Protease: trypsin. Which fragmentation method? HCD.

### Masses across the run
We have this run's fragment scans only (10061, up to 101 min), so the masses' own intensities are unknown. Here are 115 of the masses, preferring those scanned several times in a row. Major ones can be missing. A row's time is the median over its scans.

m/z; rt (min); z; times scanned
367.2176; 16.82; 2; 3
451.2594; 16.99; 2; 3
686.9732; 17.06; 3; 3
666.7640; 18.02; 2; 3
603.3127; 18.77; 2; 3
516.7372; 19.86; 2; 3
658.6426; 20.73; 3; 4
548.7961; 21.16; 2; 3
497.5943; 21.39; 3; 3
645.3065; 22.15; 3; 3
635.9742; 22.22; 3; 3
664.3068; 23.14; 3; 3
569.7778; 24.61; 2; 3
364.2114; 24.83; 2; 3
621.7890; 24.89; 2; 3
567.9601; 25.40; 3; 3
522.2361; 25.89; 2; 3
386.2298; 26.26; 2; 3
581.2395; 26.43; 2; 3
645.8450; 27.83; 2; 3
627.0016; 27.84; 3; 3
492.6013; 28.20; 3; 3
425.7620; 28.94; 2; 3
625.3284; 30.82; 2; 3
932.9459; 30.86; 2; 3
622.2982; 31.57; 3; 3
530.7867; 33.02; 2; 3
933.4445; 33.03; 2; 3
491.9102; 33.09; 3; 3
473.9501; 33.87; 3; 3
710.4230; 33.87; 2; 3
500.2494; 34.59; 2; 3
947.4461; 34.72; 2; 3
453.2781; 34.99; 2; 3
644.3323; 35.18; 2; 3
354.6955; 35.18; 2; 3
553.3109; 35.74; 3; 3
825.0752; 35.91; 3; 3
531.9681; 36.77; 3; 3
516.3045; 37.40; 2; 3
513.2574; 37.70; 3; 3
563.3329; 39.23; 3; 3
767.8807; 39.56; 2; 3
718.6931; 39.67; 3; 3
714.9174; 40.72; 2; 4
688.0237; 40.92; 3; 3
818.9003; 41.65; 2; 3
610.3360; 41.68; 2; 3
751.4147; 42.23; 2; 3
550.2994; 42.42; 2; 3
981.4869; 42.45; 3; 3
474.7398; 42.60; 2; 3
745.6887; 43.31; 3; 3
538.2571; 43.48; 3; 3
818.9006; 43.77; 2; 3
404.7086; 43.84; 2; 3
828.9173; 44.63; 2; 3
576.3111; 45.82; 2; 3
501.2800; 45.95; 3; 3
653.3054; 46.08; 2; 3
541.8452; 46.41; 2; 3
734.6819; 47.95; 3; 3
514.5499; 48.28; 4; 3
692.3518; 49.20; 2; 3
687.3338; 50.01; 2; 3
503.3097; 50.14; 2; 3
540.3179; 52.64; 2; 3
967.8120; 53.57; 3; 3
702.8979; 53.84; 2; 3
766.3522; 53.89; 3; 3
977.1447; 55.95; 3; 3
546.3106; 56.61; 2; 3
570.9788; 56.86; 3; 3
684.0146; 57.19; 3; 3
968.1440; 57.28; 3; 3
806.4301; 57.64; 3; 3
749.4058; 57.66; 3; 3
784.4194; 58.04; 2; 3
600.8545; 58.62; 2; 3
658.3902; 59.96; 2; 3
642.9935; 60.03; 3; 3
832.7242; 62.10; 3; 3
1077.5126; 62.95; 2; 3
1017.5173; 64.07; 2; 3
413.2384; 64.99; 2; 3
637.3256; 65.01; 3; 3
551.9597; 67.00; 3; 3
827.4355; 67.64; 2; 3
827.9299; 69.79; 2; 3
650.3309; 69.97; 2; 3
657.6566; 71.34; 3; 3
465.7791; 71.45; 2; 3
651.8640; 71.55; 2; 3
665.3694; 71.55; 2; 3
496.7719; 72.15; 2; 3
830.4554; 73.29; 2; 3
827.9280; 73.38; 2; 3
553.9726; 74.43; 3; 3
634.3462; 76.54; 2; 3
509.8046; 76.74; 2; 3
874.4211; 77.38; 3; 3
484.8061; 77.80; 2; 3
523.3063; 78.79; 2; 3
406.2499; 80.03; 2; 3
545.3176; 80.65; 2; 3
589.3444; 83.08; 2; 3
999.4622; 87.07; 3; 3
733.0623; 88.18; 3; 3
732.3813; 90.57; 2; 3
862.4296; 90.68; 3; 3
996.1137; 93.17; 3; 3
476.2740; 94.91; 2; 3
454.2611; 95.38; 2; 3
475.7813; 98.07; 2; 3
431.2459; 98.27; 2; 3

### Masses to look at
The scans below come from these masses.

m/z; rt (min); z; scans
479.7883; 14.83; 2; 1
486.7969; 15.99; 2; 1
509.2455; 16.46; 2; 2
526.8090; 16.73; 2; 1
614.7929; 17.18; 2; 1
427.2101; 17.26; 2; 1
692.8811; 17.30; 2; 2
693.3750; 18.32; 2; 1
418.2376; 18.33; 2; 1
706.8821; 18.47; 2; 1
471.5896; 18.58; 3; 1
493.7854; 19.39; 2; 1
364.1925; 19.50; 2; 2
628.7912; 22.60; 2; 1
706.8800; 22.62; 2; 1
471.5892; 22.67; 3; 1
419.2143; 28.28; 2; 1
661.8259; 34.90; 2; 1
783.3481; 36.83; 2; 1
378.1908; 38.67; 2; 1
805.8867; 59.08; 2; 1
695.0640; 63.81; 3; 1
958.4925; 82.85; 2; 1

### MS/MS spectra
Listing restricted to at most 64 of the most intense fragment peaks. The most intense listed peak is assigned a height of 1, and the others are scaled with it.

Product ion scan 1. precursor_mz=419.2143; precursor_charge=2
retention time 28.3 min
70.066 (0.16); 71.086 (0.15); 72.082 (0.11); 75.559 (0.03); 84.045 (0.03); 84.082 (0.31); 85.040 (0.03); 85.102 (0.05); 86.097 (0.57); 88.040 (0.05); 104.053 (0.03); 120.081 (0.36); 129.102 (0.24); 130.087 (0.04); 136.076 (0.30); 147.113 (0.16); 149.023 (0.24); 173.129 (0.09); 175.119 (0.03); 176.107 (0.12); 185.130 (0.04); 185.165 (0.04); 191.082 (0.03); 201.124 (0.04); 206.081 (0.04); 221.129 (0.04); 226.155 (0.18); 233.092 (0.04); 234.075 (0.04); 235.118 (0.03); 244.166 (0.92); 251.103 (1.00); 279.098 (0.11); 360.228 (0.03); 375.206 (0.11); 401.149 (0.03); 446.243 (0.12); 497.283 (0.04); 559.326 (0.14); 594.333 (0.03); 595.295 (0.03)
Top candidate: DYIAMPK
Assignment confidence: 0.99
Interpreted peaks:
70.066,imm(P)
84.082,imm(K-NH3)
86.097,imm(L/I)
88.040,a1
104.053,imm(M)
129.102,y1-H2O
130.087,y1-NH3
136.076,imm(Y)
147.113,y1
185.130,int. IA
226.155,y2-H2O
244.166,y2
251.103,a2
279.098,b2
375.206,y3
446.243,y4
559.326,y5

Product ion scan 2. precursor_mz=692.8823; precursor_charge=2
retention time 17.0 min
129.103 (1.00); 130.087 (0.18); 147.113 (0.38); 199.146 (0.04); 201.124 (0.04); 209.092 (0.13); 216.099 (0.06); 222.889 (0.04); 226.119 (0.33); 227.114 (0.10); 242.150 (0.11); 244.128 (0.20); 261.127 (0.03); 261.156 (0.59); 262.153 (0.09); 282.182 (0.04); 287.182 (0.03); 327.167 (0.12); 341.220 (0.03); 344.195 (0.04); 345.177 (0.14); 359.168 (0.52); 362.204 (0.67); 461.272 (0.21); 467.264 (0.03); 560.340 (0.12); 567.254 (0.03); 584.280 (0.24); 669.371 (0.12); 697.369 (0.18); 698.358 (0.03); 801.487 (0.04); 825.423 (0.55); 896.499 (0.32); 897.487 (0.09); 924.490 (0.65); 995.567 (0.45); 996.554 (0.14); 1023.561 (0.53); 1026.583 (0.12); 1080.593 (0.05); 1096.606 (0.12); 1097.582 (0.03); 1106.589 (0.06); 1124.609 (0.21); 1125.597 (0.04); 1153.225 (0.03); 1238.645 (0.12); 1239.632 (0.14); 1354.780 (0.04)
Top candidate: SRDPQLQVVTNK
Assignment confidence: 0.99
Interpreted peaks:
129.103,y1-H2O
130.087,y1-NH3
147.113,y1
199.146,int. VV
201.124,int. VT
216.099,int. TN
226.119,int. PQ
227.114,b2-NH3
242.150,int. QL
244.128,y2-NH3
261.156,y2
341.220,int. LQV
344.195,y3-H2O
345.177,y3-NH3
359.168,b3
362.204,y3
461.272,y4
467.264,int. PQLQ
560.340,y5
567.254,b5-NH3
584.280,b5
669.371,a6
697.369,b6
801.487,y7
825.423,b7
896.499,a8
924.490,b8
995.567,a9
1023.561,b9
1096.606,a10
1106.589,b10-H2O
1124.609,b10
1238.645,b11

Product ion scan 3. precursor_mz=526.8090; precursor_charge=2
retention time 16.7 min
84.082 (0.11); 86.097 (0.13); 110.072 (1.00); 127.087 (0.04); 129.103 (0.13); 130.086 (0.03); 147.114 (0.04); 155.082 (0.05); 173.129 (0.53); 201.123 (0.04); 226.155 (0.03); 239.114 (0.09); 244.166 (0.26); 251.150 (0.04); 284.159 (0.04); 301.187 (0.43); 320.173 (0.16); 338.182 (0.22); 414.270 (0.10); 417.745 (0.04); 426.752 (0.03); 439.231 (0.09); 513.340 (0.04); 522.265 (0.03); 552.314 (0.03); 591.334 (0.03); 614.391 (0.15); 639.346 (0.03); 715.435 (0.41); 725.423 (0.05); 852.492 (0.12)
Top candidate: SLHTTVIGPK
Assignment confidence: 0.99
Interpreted peaks:
84.082,imm(K-NH3)
86.097,imm(L/I)
110.072,imm(H)
127.087,int. GP-CO
129.103,y1-H2O
130.086,y1-NH3
147.114,y1
155.082,int. GP
173.129,a2
201.123,b2
226.155,y2-H2O
239.114,int. HT
244.166,y2
251.150,int. LH
284.159,y3-NH3
301.187,y3
320.173,b6^2
338.182,b3
414.270,y4
417.745,y8-H2O^2
426.752,y8^2
439.231,b4
513.340,y5
522.265,b5-H2O
614.391,y6
639.346,b6
715.435,y7
852.492,y8

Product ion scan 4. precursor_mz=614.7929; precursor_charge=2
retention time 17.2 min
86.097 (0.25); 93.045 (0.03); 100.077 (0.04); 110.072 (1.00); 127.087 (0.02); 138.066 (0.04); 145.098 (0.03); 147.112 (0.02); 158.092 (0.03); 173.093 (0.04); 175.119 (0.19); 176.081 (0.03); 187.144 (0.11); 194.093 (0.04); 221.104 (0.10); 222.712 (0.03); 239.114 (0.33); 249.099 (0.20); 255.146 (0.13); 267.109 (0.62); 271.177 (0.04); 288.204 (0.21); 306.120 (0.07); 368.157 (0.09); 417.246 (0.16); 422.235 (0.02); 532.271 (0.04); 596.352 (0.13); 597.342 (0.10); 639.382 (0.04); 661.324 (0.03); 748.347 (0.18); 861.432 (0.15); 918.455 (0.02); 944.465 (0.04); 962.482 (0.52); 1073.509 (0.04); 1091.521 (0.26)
Top candidate: HETISEDELR
Assignment confidence: 0.99
Interpreted peaks:
86.097,imm(L/I)
110.072,imm(H)
158.092,y1-NH3
175.119,y1
239.114,a2
249.099,b2-H2O
267.109,b2
271.177,y2-NH3
288.204,y2
368.157,b3
417.246,y3
532.271,y4
748.347,y6
861.432,y7
944.465,y8-H2O
962.482,y8
1073.509,y9-H2O
1091.521,y9

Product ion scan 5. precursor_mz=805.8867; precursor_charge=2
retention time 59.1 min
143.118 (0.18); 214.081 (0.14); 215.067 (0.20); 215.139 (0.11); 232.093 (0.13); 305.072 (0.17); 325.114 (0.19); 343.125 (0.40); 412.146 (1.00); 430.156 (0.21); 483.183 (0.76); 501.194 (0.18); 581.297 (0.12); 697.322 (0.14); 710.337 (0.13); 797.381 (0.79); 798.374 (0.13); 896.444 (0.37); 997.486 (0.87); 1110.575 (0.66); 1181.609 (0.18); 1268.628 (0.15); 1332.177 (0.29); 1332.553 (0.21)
Top candidate: (fo)-DAQSALTVSETTFGR
Assignment confidence: 0.85
Interpreted peaks:
215.067,b2
215.139,int. LT
325.114,b3-H2O
343.125,b3
412.146,b4-H2O
430.156,b4
483.183,b5-H2O
501.194,b5
581.297,y5
697.322,b7-H2O
710.337,y6
797.381,y7
896.444,y8
997.486,y9
1110.575,y10
1181.609,y11
1268.628,y12

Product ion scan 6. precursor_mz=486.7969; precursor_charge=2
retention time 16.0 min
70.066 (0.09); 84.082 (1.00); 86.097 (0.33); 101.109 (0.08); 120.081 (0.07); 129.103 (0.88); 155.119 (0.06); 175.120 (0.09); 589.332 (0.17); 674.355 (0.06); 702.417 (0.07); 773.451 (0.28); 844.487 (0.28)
Top candidate: KAAITAE(me)VR
Assignment confidence: 0.85
Interpreted peaks:
84.082,imm(K-NH3)
86.097,imm(L/I)
101.109,a1
175.120,y1
589.332,y5
702.417,y6
773.451,y7
844.487,y8

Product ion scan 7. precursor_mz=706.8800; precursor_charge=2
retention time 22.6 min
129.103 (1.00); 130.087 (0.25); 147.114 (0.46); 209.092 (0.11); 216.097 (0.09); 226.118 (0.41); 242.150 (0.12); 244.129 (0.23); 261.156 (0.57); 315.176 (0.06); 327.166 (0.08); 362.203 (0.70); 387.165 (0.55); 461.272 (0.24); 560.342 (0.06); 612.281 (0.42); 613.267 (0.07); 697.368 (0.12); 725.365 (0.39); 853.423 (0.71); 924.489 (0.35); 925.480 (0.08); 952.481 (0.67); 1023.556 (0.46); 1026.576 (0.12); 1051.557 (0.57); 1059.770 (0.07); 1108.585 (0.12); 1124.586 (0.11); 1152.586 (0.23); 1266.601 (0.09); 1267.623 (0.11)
Against scan 2, the neutral mass is about 28.00 Da heavier. Shared peaks include scan 2's y1, y2, y3, y4 and y5. Moved by the same mass: scan 2's b3 to 387.165, b5 to 612.281, b6 to 725.365, b7 to 853.423, b8 to 952.481.
Top candidate: (fo)-SRDPQLQVVTNK
Assignment confidence: 0.70
Runners-up: S(fo)RDPQLQVVTNK, probability 0.15
These differ only in where the modification sits.
Interpreted peaks (first sequence):
129.103,y1-H2O
130.087,y1-NH3
147.114,y1
216.097,int. TN
226.118,int. PQ
242.150,int. QL
244.129,y2-NH3
261.156,y2
362.203,y3
387.165,b3
461.272,y4
560.342,y5
612.281,b5
697.368,a6
725.365,b6
853.423,b7
924.489,a8
952.481,b8
1023.556,a9
1026.576,y9
1051.557,b9
1124.586,y10-NH3
1152.586,b10

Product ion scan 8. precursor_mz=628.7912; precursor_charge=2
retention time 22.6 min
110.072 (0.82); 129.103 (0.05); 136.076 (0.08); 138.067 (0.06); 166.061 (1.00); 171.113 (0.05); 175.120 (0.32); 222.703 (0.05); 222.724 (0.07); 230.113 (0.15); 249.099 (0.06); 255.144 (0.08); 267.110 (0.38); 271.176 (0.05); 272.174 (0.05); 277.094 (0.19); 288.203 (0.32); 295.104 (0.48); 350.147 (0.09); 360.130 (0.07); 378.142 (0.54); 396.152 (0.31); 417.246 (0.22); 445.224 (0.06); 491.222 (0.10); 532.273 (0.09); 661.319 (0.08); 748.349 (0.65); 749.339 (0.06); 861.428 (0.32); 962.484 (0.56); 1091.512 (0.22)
Relative to scan 4, the neutral mass is about 28.00 Da heavier. Recurring here: scan 4's y1, y2, y3, y4, y6, y7, y8 and y9. Shifted by that mass: scan 4's b2 to 295.104, b3 to 396.152.
Top candidate: (fo)-HETISEDELR
Assignment confidence: 0.90
Interpreted peaks:
110.072,imm(H)
138.067,a1
166.061,b1
175.120,y1
267.110,a2
271.176,y2-NH3
277.094,b2-H2O
288.203,y2
295.104,b2
378.142,b3-H2O
396.152,b3
417.246,y3
491.222,b4-H2O
532.273,y4
661.319,y5
748.349,y6
861.428,y7
962.484,y8
1091.512,y9

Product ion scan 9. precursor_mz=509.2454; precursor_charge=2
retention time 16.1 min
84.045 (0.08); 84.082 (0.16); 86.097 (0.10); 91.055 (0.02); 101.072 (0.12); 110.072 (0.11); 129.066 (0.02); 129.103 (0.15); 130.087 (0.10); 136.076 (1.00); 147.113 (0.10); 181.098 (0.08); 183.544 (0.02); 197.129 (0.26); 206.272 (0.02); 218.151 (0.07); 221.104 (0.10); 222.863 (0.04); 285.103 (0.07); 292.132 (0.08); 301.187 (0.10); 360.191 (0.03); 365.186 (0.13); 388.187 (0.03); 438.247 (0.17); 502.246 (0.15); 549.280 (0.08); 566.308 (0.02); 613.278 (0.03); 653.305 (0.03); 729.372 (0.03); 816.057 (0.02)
Top candidate: (pyro)-QLYQHM(ox)AK
Assignment confidence: 0.99
Interpreted peaks:
84.045,a1
84.082,imm(K-NH3)
86.097,imm(L/I)
101.072,imm(Q)
110.072,imm(H)
129.103,y1-H2O
130.087,y1-NH3
136.076,imm(Y)
147.113,y1
197.129,a2
218.151,y2
285.103,int. HM(ox)
292.132,int. YQ
301.187,y3-CH4SO
360.191,a3
365.186,y3
388.187,b3
438.247,y4-CH4SO
502.246,y4
566.308,y5-CH4SO
613.278,y5-NH3
653.305,b5
729.372,y6-CH4SO

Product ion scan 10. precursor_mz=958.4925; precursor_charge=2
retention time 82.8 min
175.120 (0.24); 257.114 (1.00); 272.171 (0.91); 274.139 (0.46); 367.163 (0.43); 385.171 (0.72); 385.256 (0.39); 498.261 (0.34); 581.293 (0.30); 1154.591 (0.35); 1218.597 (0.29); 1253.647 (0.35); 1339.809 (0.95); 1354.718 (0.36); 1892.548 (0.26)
Top candidate: (fo)-LDQITVEEVM(ox)LTDIPR
Assignment confidence: 0.40
Interpreted peaks:
175.120,y1
257.114,b2
272.171,y2
367.163,b3-H2O
385.171,b3
385.256,y3
498.261,b4
581.293,b5-H2O
1218.597,y10
1354.718,y12-CH4SO

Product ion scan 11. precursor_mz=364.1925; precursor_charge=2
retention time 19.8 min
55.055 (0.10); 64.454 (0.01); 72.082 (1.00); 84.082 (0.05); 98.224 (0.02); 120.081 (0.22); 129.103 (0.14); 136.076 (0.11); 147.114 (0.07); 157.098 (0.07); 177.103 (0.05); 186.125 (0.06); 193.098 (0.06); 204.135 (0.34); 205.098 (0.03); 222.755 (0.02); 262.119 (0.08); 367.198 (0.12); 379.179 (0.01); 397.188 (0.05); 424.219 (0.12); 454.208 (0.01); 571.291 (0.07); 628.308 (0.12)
Top candidate: VGFGYGK
Assignment confidence: 0.99
Interpreted peaks:
72.082,imm(V)
84.082,imm(K-NH3)
120.081,imm(F)
129.103,a2
136.076,imm(Y)
147.114,y1
157.098,b2
177.103,int. GF-CO
186.125,y2-H2O
204.135,y2
205.098,int. GF
262.119,int. GFG
367.198,y3
424.219,y4
571.291,y5
628.308,y6

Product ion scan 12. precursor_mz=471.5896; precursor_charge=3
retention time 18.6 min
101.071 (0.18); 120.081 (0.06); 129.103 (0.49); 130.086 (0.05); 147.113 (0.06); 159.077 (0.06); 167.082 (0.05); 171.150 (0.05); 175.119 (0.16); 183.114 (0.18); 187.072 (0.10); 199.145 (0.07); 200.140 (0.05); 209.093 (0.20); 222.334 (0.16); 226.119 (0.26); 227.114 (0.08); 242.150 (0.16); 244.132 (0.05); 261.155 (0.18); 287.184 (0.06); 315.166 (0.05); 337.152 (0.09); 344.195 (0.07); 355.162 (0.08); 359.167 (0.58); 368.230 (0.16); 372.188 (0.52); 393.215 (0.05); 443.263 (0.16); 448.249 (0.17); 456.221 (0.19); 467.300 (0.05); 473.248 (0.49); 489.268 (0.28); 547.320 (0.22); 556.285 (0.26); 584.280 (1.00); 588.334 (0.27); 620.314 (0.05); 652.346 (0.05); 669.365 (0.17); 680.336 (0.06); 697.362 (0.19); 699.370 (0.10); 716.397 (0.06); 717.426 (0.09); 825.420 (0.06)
Against scan 2, this peptide measures about 28.00 Da heavier. Recurring here: scan 2's b3, b5, b6, b7, y1 and y2. Shifted by that mass: scan 2's y4 to 489.268, y5 to 588.334.
Top candidate: SRDPQLQVVT(fo)NK
Assignment confidence: 0.85
Interpreted peaks:
101.071,imm(Q)
129.103,y1-H2O
130.086,y1-NH3
147.113,y1
171.150,int. VV-CO
199.145,int. VV
226.119,int. PQ
227.114,b2-NH3
242.150,int. QL
244.132,y2-NH3
261.155,y2
359.167,b3
372.188,y3-H2O
456.221,b4
489.268,y4
556.285,a5
584.280,b5
588.334,y5
669.365,a6
680.336,b6-NH3
697.362,b6
699.370,y6-NH3
716.397,y6
825.420,b7

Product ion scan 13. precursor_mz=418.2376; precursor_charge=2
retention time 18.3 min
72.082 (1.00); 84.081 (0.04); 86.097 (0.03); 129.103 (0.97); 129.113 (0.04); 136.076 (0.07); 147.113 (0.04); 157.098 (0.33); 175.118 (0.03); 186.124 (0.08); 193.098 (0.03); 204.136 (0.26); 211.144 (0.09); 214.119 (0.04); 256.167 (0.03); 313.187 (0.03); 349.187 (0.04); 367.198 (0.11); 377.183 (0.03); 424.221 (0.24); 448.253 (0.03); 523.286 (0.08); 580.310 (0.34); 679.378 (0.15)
Top candidate: GVVGVGYGK
Assignment confidence: 0.99
Interpreted peaks:
72.082,imm(V)
84.081,imm(K-NH3)
129.103,a2
136.076,imm(Y)
147.113,y1
157.098,b2
186.124,y2-H2O
204.136,y2
214.119,int. GVG
256.167,b3
313.187,b4
349.187,y3-H2O
367.198,y3
377.183,int. GVGY
424.221,y4
523.286,y5
580.310,y6
679.378,y7

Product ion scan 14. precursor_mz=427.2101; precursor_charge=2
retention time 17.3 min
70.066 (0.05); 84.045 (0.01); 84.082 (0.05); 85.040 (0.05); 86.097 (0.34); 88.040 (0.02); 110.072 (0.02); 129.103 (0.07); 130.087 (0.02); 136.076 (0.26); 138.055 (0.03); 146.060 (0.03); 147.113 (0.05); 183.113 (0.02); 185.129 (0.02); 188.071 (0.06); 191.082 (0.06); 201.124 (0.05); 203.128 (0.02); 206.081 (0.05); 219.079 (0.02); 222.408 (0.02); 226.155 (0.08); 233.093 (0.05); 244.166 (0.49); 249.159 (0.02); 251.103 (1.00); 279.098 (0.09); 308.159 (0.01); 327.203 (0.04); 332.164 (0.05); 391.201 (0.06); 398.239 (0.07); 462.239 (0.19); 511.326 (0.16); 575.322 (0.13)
Compared with scan 1, this peptide measures about 15.99 Da heavier. The peaks in common include scan 1's b2, y1 and y2. Moved by the same mass: scan 1's y3 to 391.201, y4 to 462.239, y5 to 575.322.
Top candidate: DYIAM(ox)PK
Assignment confidence: 0.99
Interpreted peaks:
70.066,imm(P)
84.082,imm(K-NH3)
86.097,imm(L/I)
88.040,a1
129.103,y1-H2O
130.087,y1-NH3
136.076,imm(Y)
147.113,y1
185.129,int. IA
219.079,int. AM(ox)
226.155,y2-H2O
244.166,y2
251.103,a2
279.098,b2
327.203,y3-CH4SO
332.164,int. IAM(ox)
391.201,y3
398.239,y4-CH4SO
462.239,y4
511.326,y5-CH4SO
575.322,y5

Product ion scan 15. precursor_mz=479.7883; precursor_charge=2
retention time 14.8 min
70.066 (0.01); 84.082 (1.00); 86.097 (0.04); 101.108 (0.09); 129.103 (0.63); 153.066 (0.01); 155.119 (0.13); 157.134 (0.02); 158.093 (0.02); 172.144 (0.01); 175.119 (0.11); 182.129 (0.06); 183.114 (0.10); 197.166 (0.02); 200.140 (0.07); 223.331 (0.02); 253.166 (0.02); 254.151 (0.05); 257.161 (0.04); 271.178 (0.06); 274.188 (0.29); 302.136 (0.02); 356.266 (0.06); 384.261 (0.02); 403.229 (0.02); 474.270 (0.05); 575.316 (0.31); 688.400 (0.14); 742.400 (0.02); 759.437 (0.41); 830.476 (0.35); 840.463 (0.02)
Against scan 6, the neutral mass is about 14.02 Da lighter. Recurring here: that scan's y1. Shifted by that mass: scan 6's y5 to 575.316, y6 to 688.400, y7 to 759.437, y8 to 830.476.
Top candidate: KAAITAEVR
Assignment confidence: 0.99
Interpreted peaks:
84.082,imm(K-NH3)
86.097,imm(L/I)
101.108,a1
158.093,y1-NH3
172.144,a2
175.119,y1
182.129,b2-H2O
183.114,b2-NH3
200.140,b2
253.166,b3-H2O
254.151,b3-NH3
257.161,y2-NH3
271.178,b3
274.188,y2
302.136,int. TAE
356.266,a4
384.261,b4
403.229,y3
474.270,y4
575.316,y5
688.400,y6
759.437,y7
830.476,y8

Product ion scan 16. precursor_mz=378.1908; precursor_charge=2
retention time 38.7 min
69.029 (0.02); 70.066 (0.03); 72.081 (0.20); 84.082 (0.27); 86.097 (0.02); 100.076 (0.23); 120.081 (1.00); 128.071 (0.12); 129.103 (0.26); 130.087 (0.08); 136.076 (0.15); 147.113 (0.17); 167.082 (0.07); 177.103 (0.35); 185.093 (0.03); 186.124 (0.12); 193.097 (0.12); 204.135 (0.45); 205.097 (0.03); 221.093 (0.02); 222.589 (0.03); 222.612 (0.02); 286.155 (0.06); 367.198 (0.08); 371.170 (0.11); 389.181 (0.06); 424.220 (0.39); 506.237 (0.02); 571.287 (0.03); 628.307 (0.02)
Compared with scan 11, this peptide measures about 28.00 Da heavier. The peaks in common include that scan's y1, y2, y3, y4, y5 and y6. Moved by the same mass: that scan's b2 to 185.093.
Top candidate: (fo)-VGFGYGK
Assignment confidence: 0.90
Interpreted peaks:
72.081,imm(V)
84.082,imm(K-NH3)
100.076,a1
120.081,imm(F)
128.071,b1
129.103,y1-H2O
130.087,y1-NH3
136.076,imm(Y)
147.113,y1
167.082,b2-H2O
177.103,int. GF-CO
185.093,b2
186.124,y2-H2O
193.097,int. GY-CO
204.135,y2
205.097,int. GF
221.093,int. GY
367.198,y3
371.170,b4-H2O
389.181,b4
424.220,y4
571.287,y5
628.307,y6

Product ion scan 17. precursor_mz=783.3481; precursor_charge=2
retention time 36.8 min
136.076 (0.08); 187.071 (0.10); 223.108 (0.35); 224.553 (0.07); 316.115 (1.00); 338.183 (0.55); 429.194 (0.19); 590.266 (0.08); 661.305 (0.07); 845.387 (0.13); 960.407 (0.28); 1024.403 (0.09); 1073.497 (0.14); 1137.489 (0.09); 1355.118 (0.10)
Top candidate: (fo)-SAELLDTM(ox)AHDYR
Assignment confidence: 0.75
Runners-up: S(fo)AELLDTM(ox)AHDYR, probability 0.10
These differ only in where the modification sits.
Interpreted peaks (first sequence):
136.076,imm(Y)
187.071,b2
316.115,b3
338.183,y2
429.194,b4
590.266,y4
661.305,y5
845.387,y7-CH4SO
1024.403,y8
1073.497,y9-CH4SO
1137.489,y9

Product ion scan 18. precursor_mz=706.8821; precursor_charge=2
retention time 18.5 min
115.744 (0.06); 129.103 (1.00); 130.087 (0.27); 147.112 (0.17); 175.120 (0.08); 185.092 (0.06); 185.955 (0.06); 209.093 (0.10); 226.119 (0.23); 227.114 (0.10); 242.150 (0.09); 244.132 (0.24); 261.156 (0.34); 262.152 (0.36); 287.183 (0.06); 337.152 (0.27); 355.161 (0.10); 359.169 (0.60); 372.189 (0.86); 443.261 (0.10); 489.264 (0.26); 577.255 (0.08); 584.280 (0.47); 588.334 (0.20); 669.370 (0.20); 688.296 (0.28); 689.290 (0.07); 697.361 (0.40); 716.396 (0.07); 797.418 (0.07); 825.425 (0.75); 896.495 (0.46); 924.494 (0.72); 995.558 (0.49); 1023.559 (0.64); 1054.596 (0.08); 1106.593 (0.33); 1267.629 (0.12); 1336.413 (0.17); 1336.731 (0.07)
The same neutral mass as scan 12, in a different charge state and at about the same time. Recurring here: that scan's b5, b6, b7, y1, y2, y4, y5 and y6.
Top candidate: SRDPQLQVVT(fo)NK
Assignment confidence: 0.90
Interpreted peaks:
129.103,y1-H2O
130.087,y1-NH3
147.112,y1
226.119,int. PQ
227.114,b2-NH3
242.150,int. QL
244.132,y2-NH3
261.156,y2
359.169,b3
372.189,y3-H2O
489.264,y4
584.280,b5
588.334,y5
669.370,a6
697.361,b6
716.396,y6
825.425,b7
896.495,a8
924.494,b8
995.558,a9
1023.559,b9
1054.596,y9

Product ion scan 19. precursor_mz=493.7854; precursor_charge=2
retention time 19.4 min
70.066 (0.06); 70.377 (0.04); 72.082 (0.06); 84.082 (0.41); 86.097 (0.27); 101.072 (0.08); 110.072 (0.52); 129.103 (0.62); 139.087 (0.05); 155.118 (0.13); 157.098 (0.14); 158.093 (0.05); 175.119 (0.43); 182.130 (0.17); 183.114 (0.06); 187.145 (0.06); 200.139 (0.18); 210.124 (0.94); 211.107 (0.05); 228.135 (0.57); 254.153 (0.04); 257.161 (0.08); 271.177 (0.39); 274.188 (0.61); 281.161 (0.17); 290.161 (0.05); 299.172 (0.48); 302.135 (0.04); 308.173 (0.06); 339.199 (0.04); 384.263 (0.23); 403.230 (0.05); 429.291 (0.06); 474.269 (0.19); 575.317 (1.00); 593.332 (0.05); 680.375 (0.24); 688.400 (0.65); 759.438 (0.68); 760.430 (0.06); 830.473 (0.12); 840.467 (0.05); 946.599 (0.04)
Compared with scan 15, the neutral mass is about 27.99 Da heavier. Shared peaks include scan 15's y1, y2, y3, y4, y5, y6, y7 and y8. Shifted by that mass: that scan's b2 to 228.135, b3 to 299.172.
Top candidate: (fo)-KAAITAEVR
Assignment confidence: 0.90
Interpreted peaks:
72.082,imm(V)
84.082,imm(K-NH3)
86.097,imm(L/I)
129.103,a1
157.098,b1
158.093,y1-NH3
175.119,y1
200.139,a2
210.124,b2-H2O
211.107,b2-NH3
228.135,b2
257.161,y2-NH3
271.177,a3
274.188,y2
281.161,b3-H2O
299.172,b3
302.135,int. TAE
403.230,y3
474.269,y4
575.317,y5
688.400,y6
759.438,y7
830.473,y8

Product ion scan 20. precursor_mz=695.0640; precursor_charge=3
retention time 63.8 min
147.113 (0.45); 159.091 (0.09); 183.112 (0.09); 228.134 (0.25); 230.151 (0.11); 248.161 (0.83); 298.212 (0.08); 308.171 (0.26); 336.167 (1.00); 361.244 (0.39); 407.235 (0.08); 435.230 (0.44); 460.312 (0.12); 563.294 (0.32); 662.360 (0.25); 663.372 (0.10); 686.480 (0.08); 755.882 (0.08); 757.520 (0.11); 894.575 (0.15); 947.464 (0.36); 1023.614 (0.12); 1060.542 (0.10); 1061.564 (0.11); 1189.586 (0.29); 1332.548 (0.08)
Top candidate: (fo)-VAHVQVGNNLEHALLVLTK
Assignment confidence: 0.90
Interpreted peaks:
147.113,y1
228.134,int. VQ
230.151,y2-H2O
248.161,y2
298.212,int. ALL
308.171,a3
336.167,b3
361.244,y3
435.230,b4
460.312,y4
563.294,b5
662.360,b6
686.480,y6
755.882,b14^2
757.520,y7
894.575,y8
947.464,b9
1023.614,y9
1060.542,b10
1189.586,b11

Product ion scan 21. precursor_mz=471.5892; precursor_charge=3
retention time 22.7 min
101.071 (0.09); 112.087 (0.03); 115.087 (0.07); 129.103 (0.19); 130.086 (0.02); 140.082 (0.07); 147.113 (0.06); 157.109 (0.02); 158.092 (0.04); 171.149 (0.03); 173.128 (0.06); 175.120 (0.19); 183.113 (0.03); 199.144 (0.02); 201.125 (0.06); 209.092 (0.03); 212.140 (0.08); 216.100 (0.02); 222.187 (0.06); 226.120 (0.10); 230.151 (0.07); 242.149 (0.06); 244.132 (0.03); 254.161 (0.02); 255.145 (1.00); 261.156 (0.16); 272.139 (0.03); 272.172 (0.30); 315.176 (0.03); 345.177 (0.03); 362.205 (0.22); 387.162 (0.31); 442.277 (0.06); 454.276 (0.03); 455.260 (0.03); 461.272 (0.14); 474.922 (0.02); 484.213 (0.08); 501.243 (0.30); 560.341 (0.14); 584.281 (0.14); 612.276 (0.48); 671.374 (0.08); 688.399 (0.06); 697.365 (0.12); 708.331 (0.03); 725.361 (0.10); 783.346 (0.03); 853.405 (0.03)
Against scan 2, this peptide measures about 28.00 Da heavier. The peaks in common include scan 2's y1, y2, y3, y4 and y5. Moved by the same mass: that scan's b3 to 387.162, b5 to 612.276, b6 to 725.361.
Top candidate: (fo)-SRDPQLQVVTNK
Assignment confidence: 0.65
Runners-up: S(fo)RDPQLQVVTNK, probability 0.20
These differ only in where the modification sits.
Interpreted peaks (first sequence):
101.071,imm(Q)
112.087,imm(R-NH3)
129.103,y1-H2O
130.086,y1-NH3
147.113,y1
244.132,y2-NH3
261.156,y2
272.139,b2
345.177,y3-NH3
362.205,y3
387.162,b3
461.272,y4
484.213,b4
560.341,y5
584.281,a5
612.276,b5
671.374,y6-NH3
688.399,y6
697.365,a6
708.331,b6-NH3
725.361,b6

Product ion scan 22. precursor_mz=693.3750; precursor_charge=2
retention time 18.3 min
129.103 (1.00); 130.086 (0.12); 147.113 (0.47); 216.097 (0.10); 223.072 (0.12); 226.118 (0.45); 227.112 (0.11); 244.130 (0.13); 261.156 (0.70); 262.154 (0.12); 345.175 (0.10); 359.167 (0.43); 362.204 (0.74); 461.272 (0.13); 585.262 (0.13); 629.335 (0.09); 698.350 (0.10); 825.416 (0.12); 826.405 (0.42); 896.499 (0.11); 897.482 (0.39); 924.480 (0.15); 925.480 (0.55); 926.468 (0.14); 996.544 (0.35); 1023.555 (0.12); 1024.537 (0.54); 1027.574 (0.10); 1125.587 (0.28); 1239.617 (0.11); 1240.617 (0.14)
Against scan 2, this peptide measures about 0.99 Da heavier. Shared peaks include scan 2's b3, y1, y2, y3 and y4. Moved by the same mass: scan 2's b5 to 585.262, b6 to 698.350, b7 to 826.405, b8 to 925.480, b9 to 1024.537.
Top candidate: SRDPQ(deam)LQVVTNK
Assignment confidence: 0.95
Interpreted peaks:
129.103,y1-H2O
130.086,y1-NH3
147.113,y1
216.097,int. TN
227.112,b2-NH3
244.130,y2-NH3
261.156,y2
345.175,y3-NH3
359.167,b3
362.204,y3
461.272,y4
585.262,b5
698.350,b6
826.405,b7
897.482,a8
925.480,b8
996.544,a9
1024.537,b9
1027.574,y9
1125.587,b10
1239.617,b11
1240.617,b11 13C

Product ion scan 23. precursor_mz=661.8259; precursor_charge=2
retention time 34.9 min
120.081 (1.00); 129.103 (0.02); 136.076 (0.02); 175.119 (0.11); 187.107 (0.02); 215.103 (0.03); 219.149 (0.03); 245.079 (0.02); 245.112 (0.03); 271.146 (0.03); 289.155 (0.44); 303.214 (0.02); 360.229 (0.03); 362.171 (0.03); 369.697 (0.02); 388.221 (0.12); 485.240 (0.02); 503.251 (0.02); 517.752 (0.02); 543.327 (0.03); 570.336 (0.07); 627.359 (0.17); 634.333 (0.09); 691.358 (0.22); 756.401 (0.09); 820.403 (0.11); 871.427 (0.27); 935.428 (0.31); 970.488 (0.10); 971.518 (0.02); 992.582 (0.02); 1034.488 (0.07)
Top candidate: (fo)-IFVDEGPSM(ox)KR
Assignment confidence: 0.80
Interpreted peaks:
120.081,imm(F)
175.119,y1
187.107,int. VD-CO
215.103,int. VD
245.079,int. DE
271.146,b2-H2O
289.155,b2
303.214,y2
360.229,a3
362.171,int. FVD
388.221,b3
485.240,b4-H2O
503.251,b4
517.752,y9^2
570.336,y5-CH4SO
627.359,y6-CH4SO
634.333,y5
691.358,y6
756.401,y7-CH4SO
820.403,y7
871.427,y8-CH4SO
935.428,y8
1034.488,y9

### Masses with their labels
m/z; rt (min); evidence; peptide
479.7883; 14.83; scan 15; KAAITAEVR
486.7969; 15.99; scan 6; KAAITAE(me)VR
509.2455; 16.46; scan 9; (pyro)-QLYQHM(ox)AK
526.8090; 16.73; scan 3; SLHTTVIGPK
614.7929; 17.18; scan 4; HETISEDELR
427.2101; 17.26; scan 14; DYIAM(ox)PK
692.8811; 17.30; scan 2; SRDPQLQVVTNK
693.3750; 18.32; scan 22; SRDPQ(deam)LQVVTNK
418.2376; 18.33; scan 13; GVVGVGYGK
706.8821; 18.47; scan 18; SRDPQLQVVT(fo)NK
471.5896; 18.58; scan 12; SRDPQLQVVT(fo)NK
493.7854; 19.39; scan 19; (fo)-KAAITAEVR
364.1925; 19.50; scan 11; VGFGYGK
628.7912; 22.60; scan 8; (fo)-HETISEDELR
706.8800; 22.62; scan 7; (fo)-SRDPQLQVVTNK (site uncertain)
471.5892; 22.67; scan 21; (fo)-SRDPQLQVVTNK (site uncertain)
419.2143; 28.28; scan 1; DYIAMPK
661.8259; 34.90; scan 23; (fo)-IFVDEGPSM(ox)KR (uncertain)
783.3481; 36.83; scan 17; (fo)-SAELLDTM(ox)AHDYR (site uncertain)
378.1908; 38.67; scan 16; (fo)-VGFGYGK
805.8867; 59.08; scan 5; (fo)-DAQSALTVSETTFGR
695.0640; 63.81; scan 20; (fo)-VAHVQVGNNLEHALLVLTK
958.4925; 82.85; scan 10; (fo)-LDQITVEEVM(ox)LTDIPR (only a guess)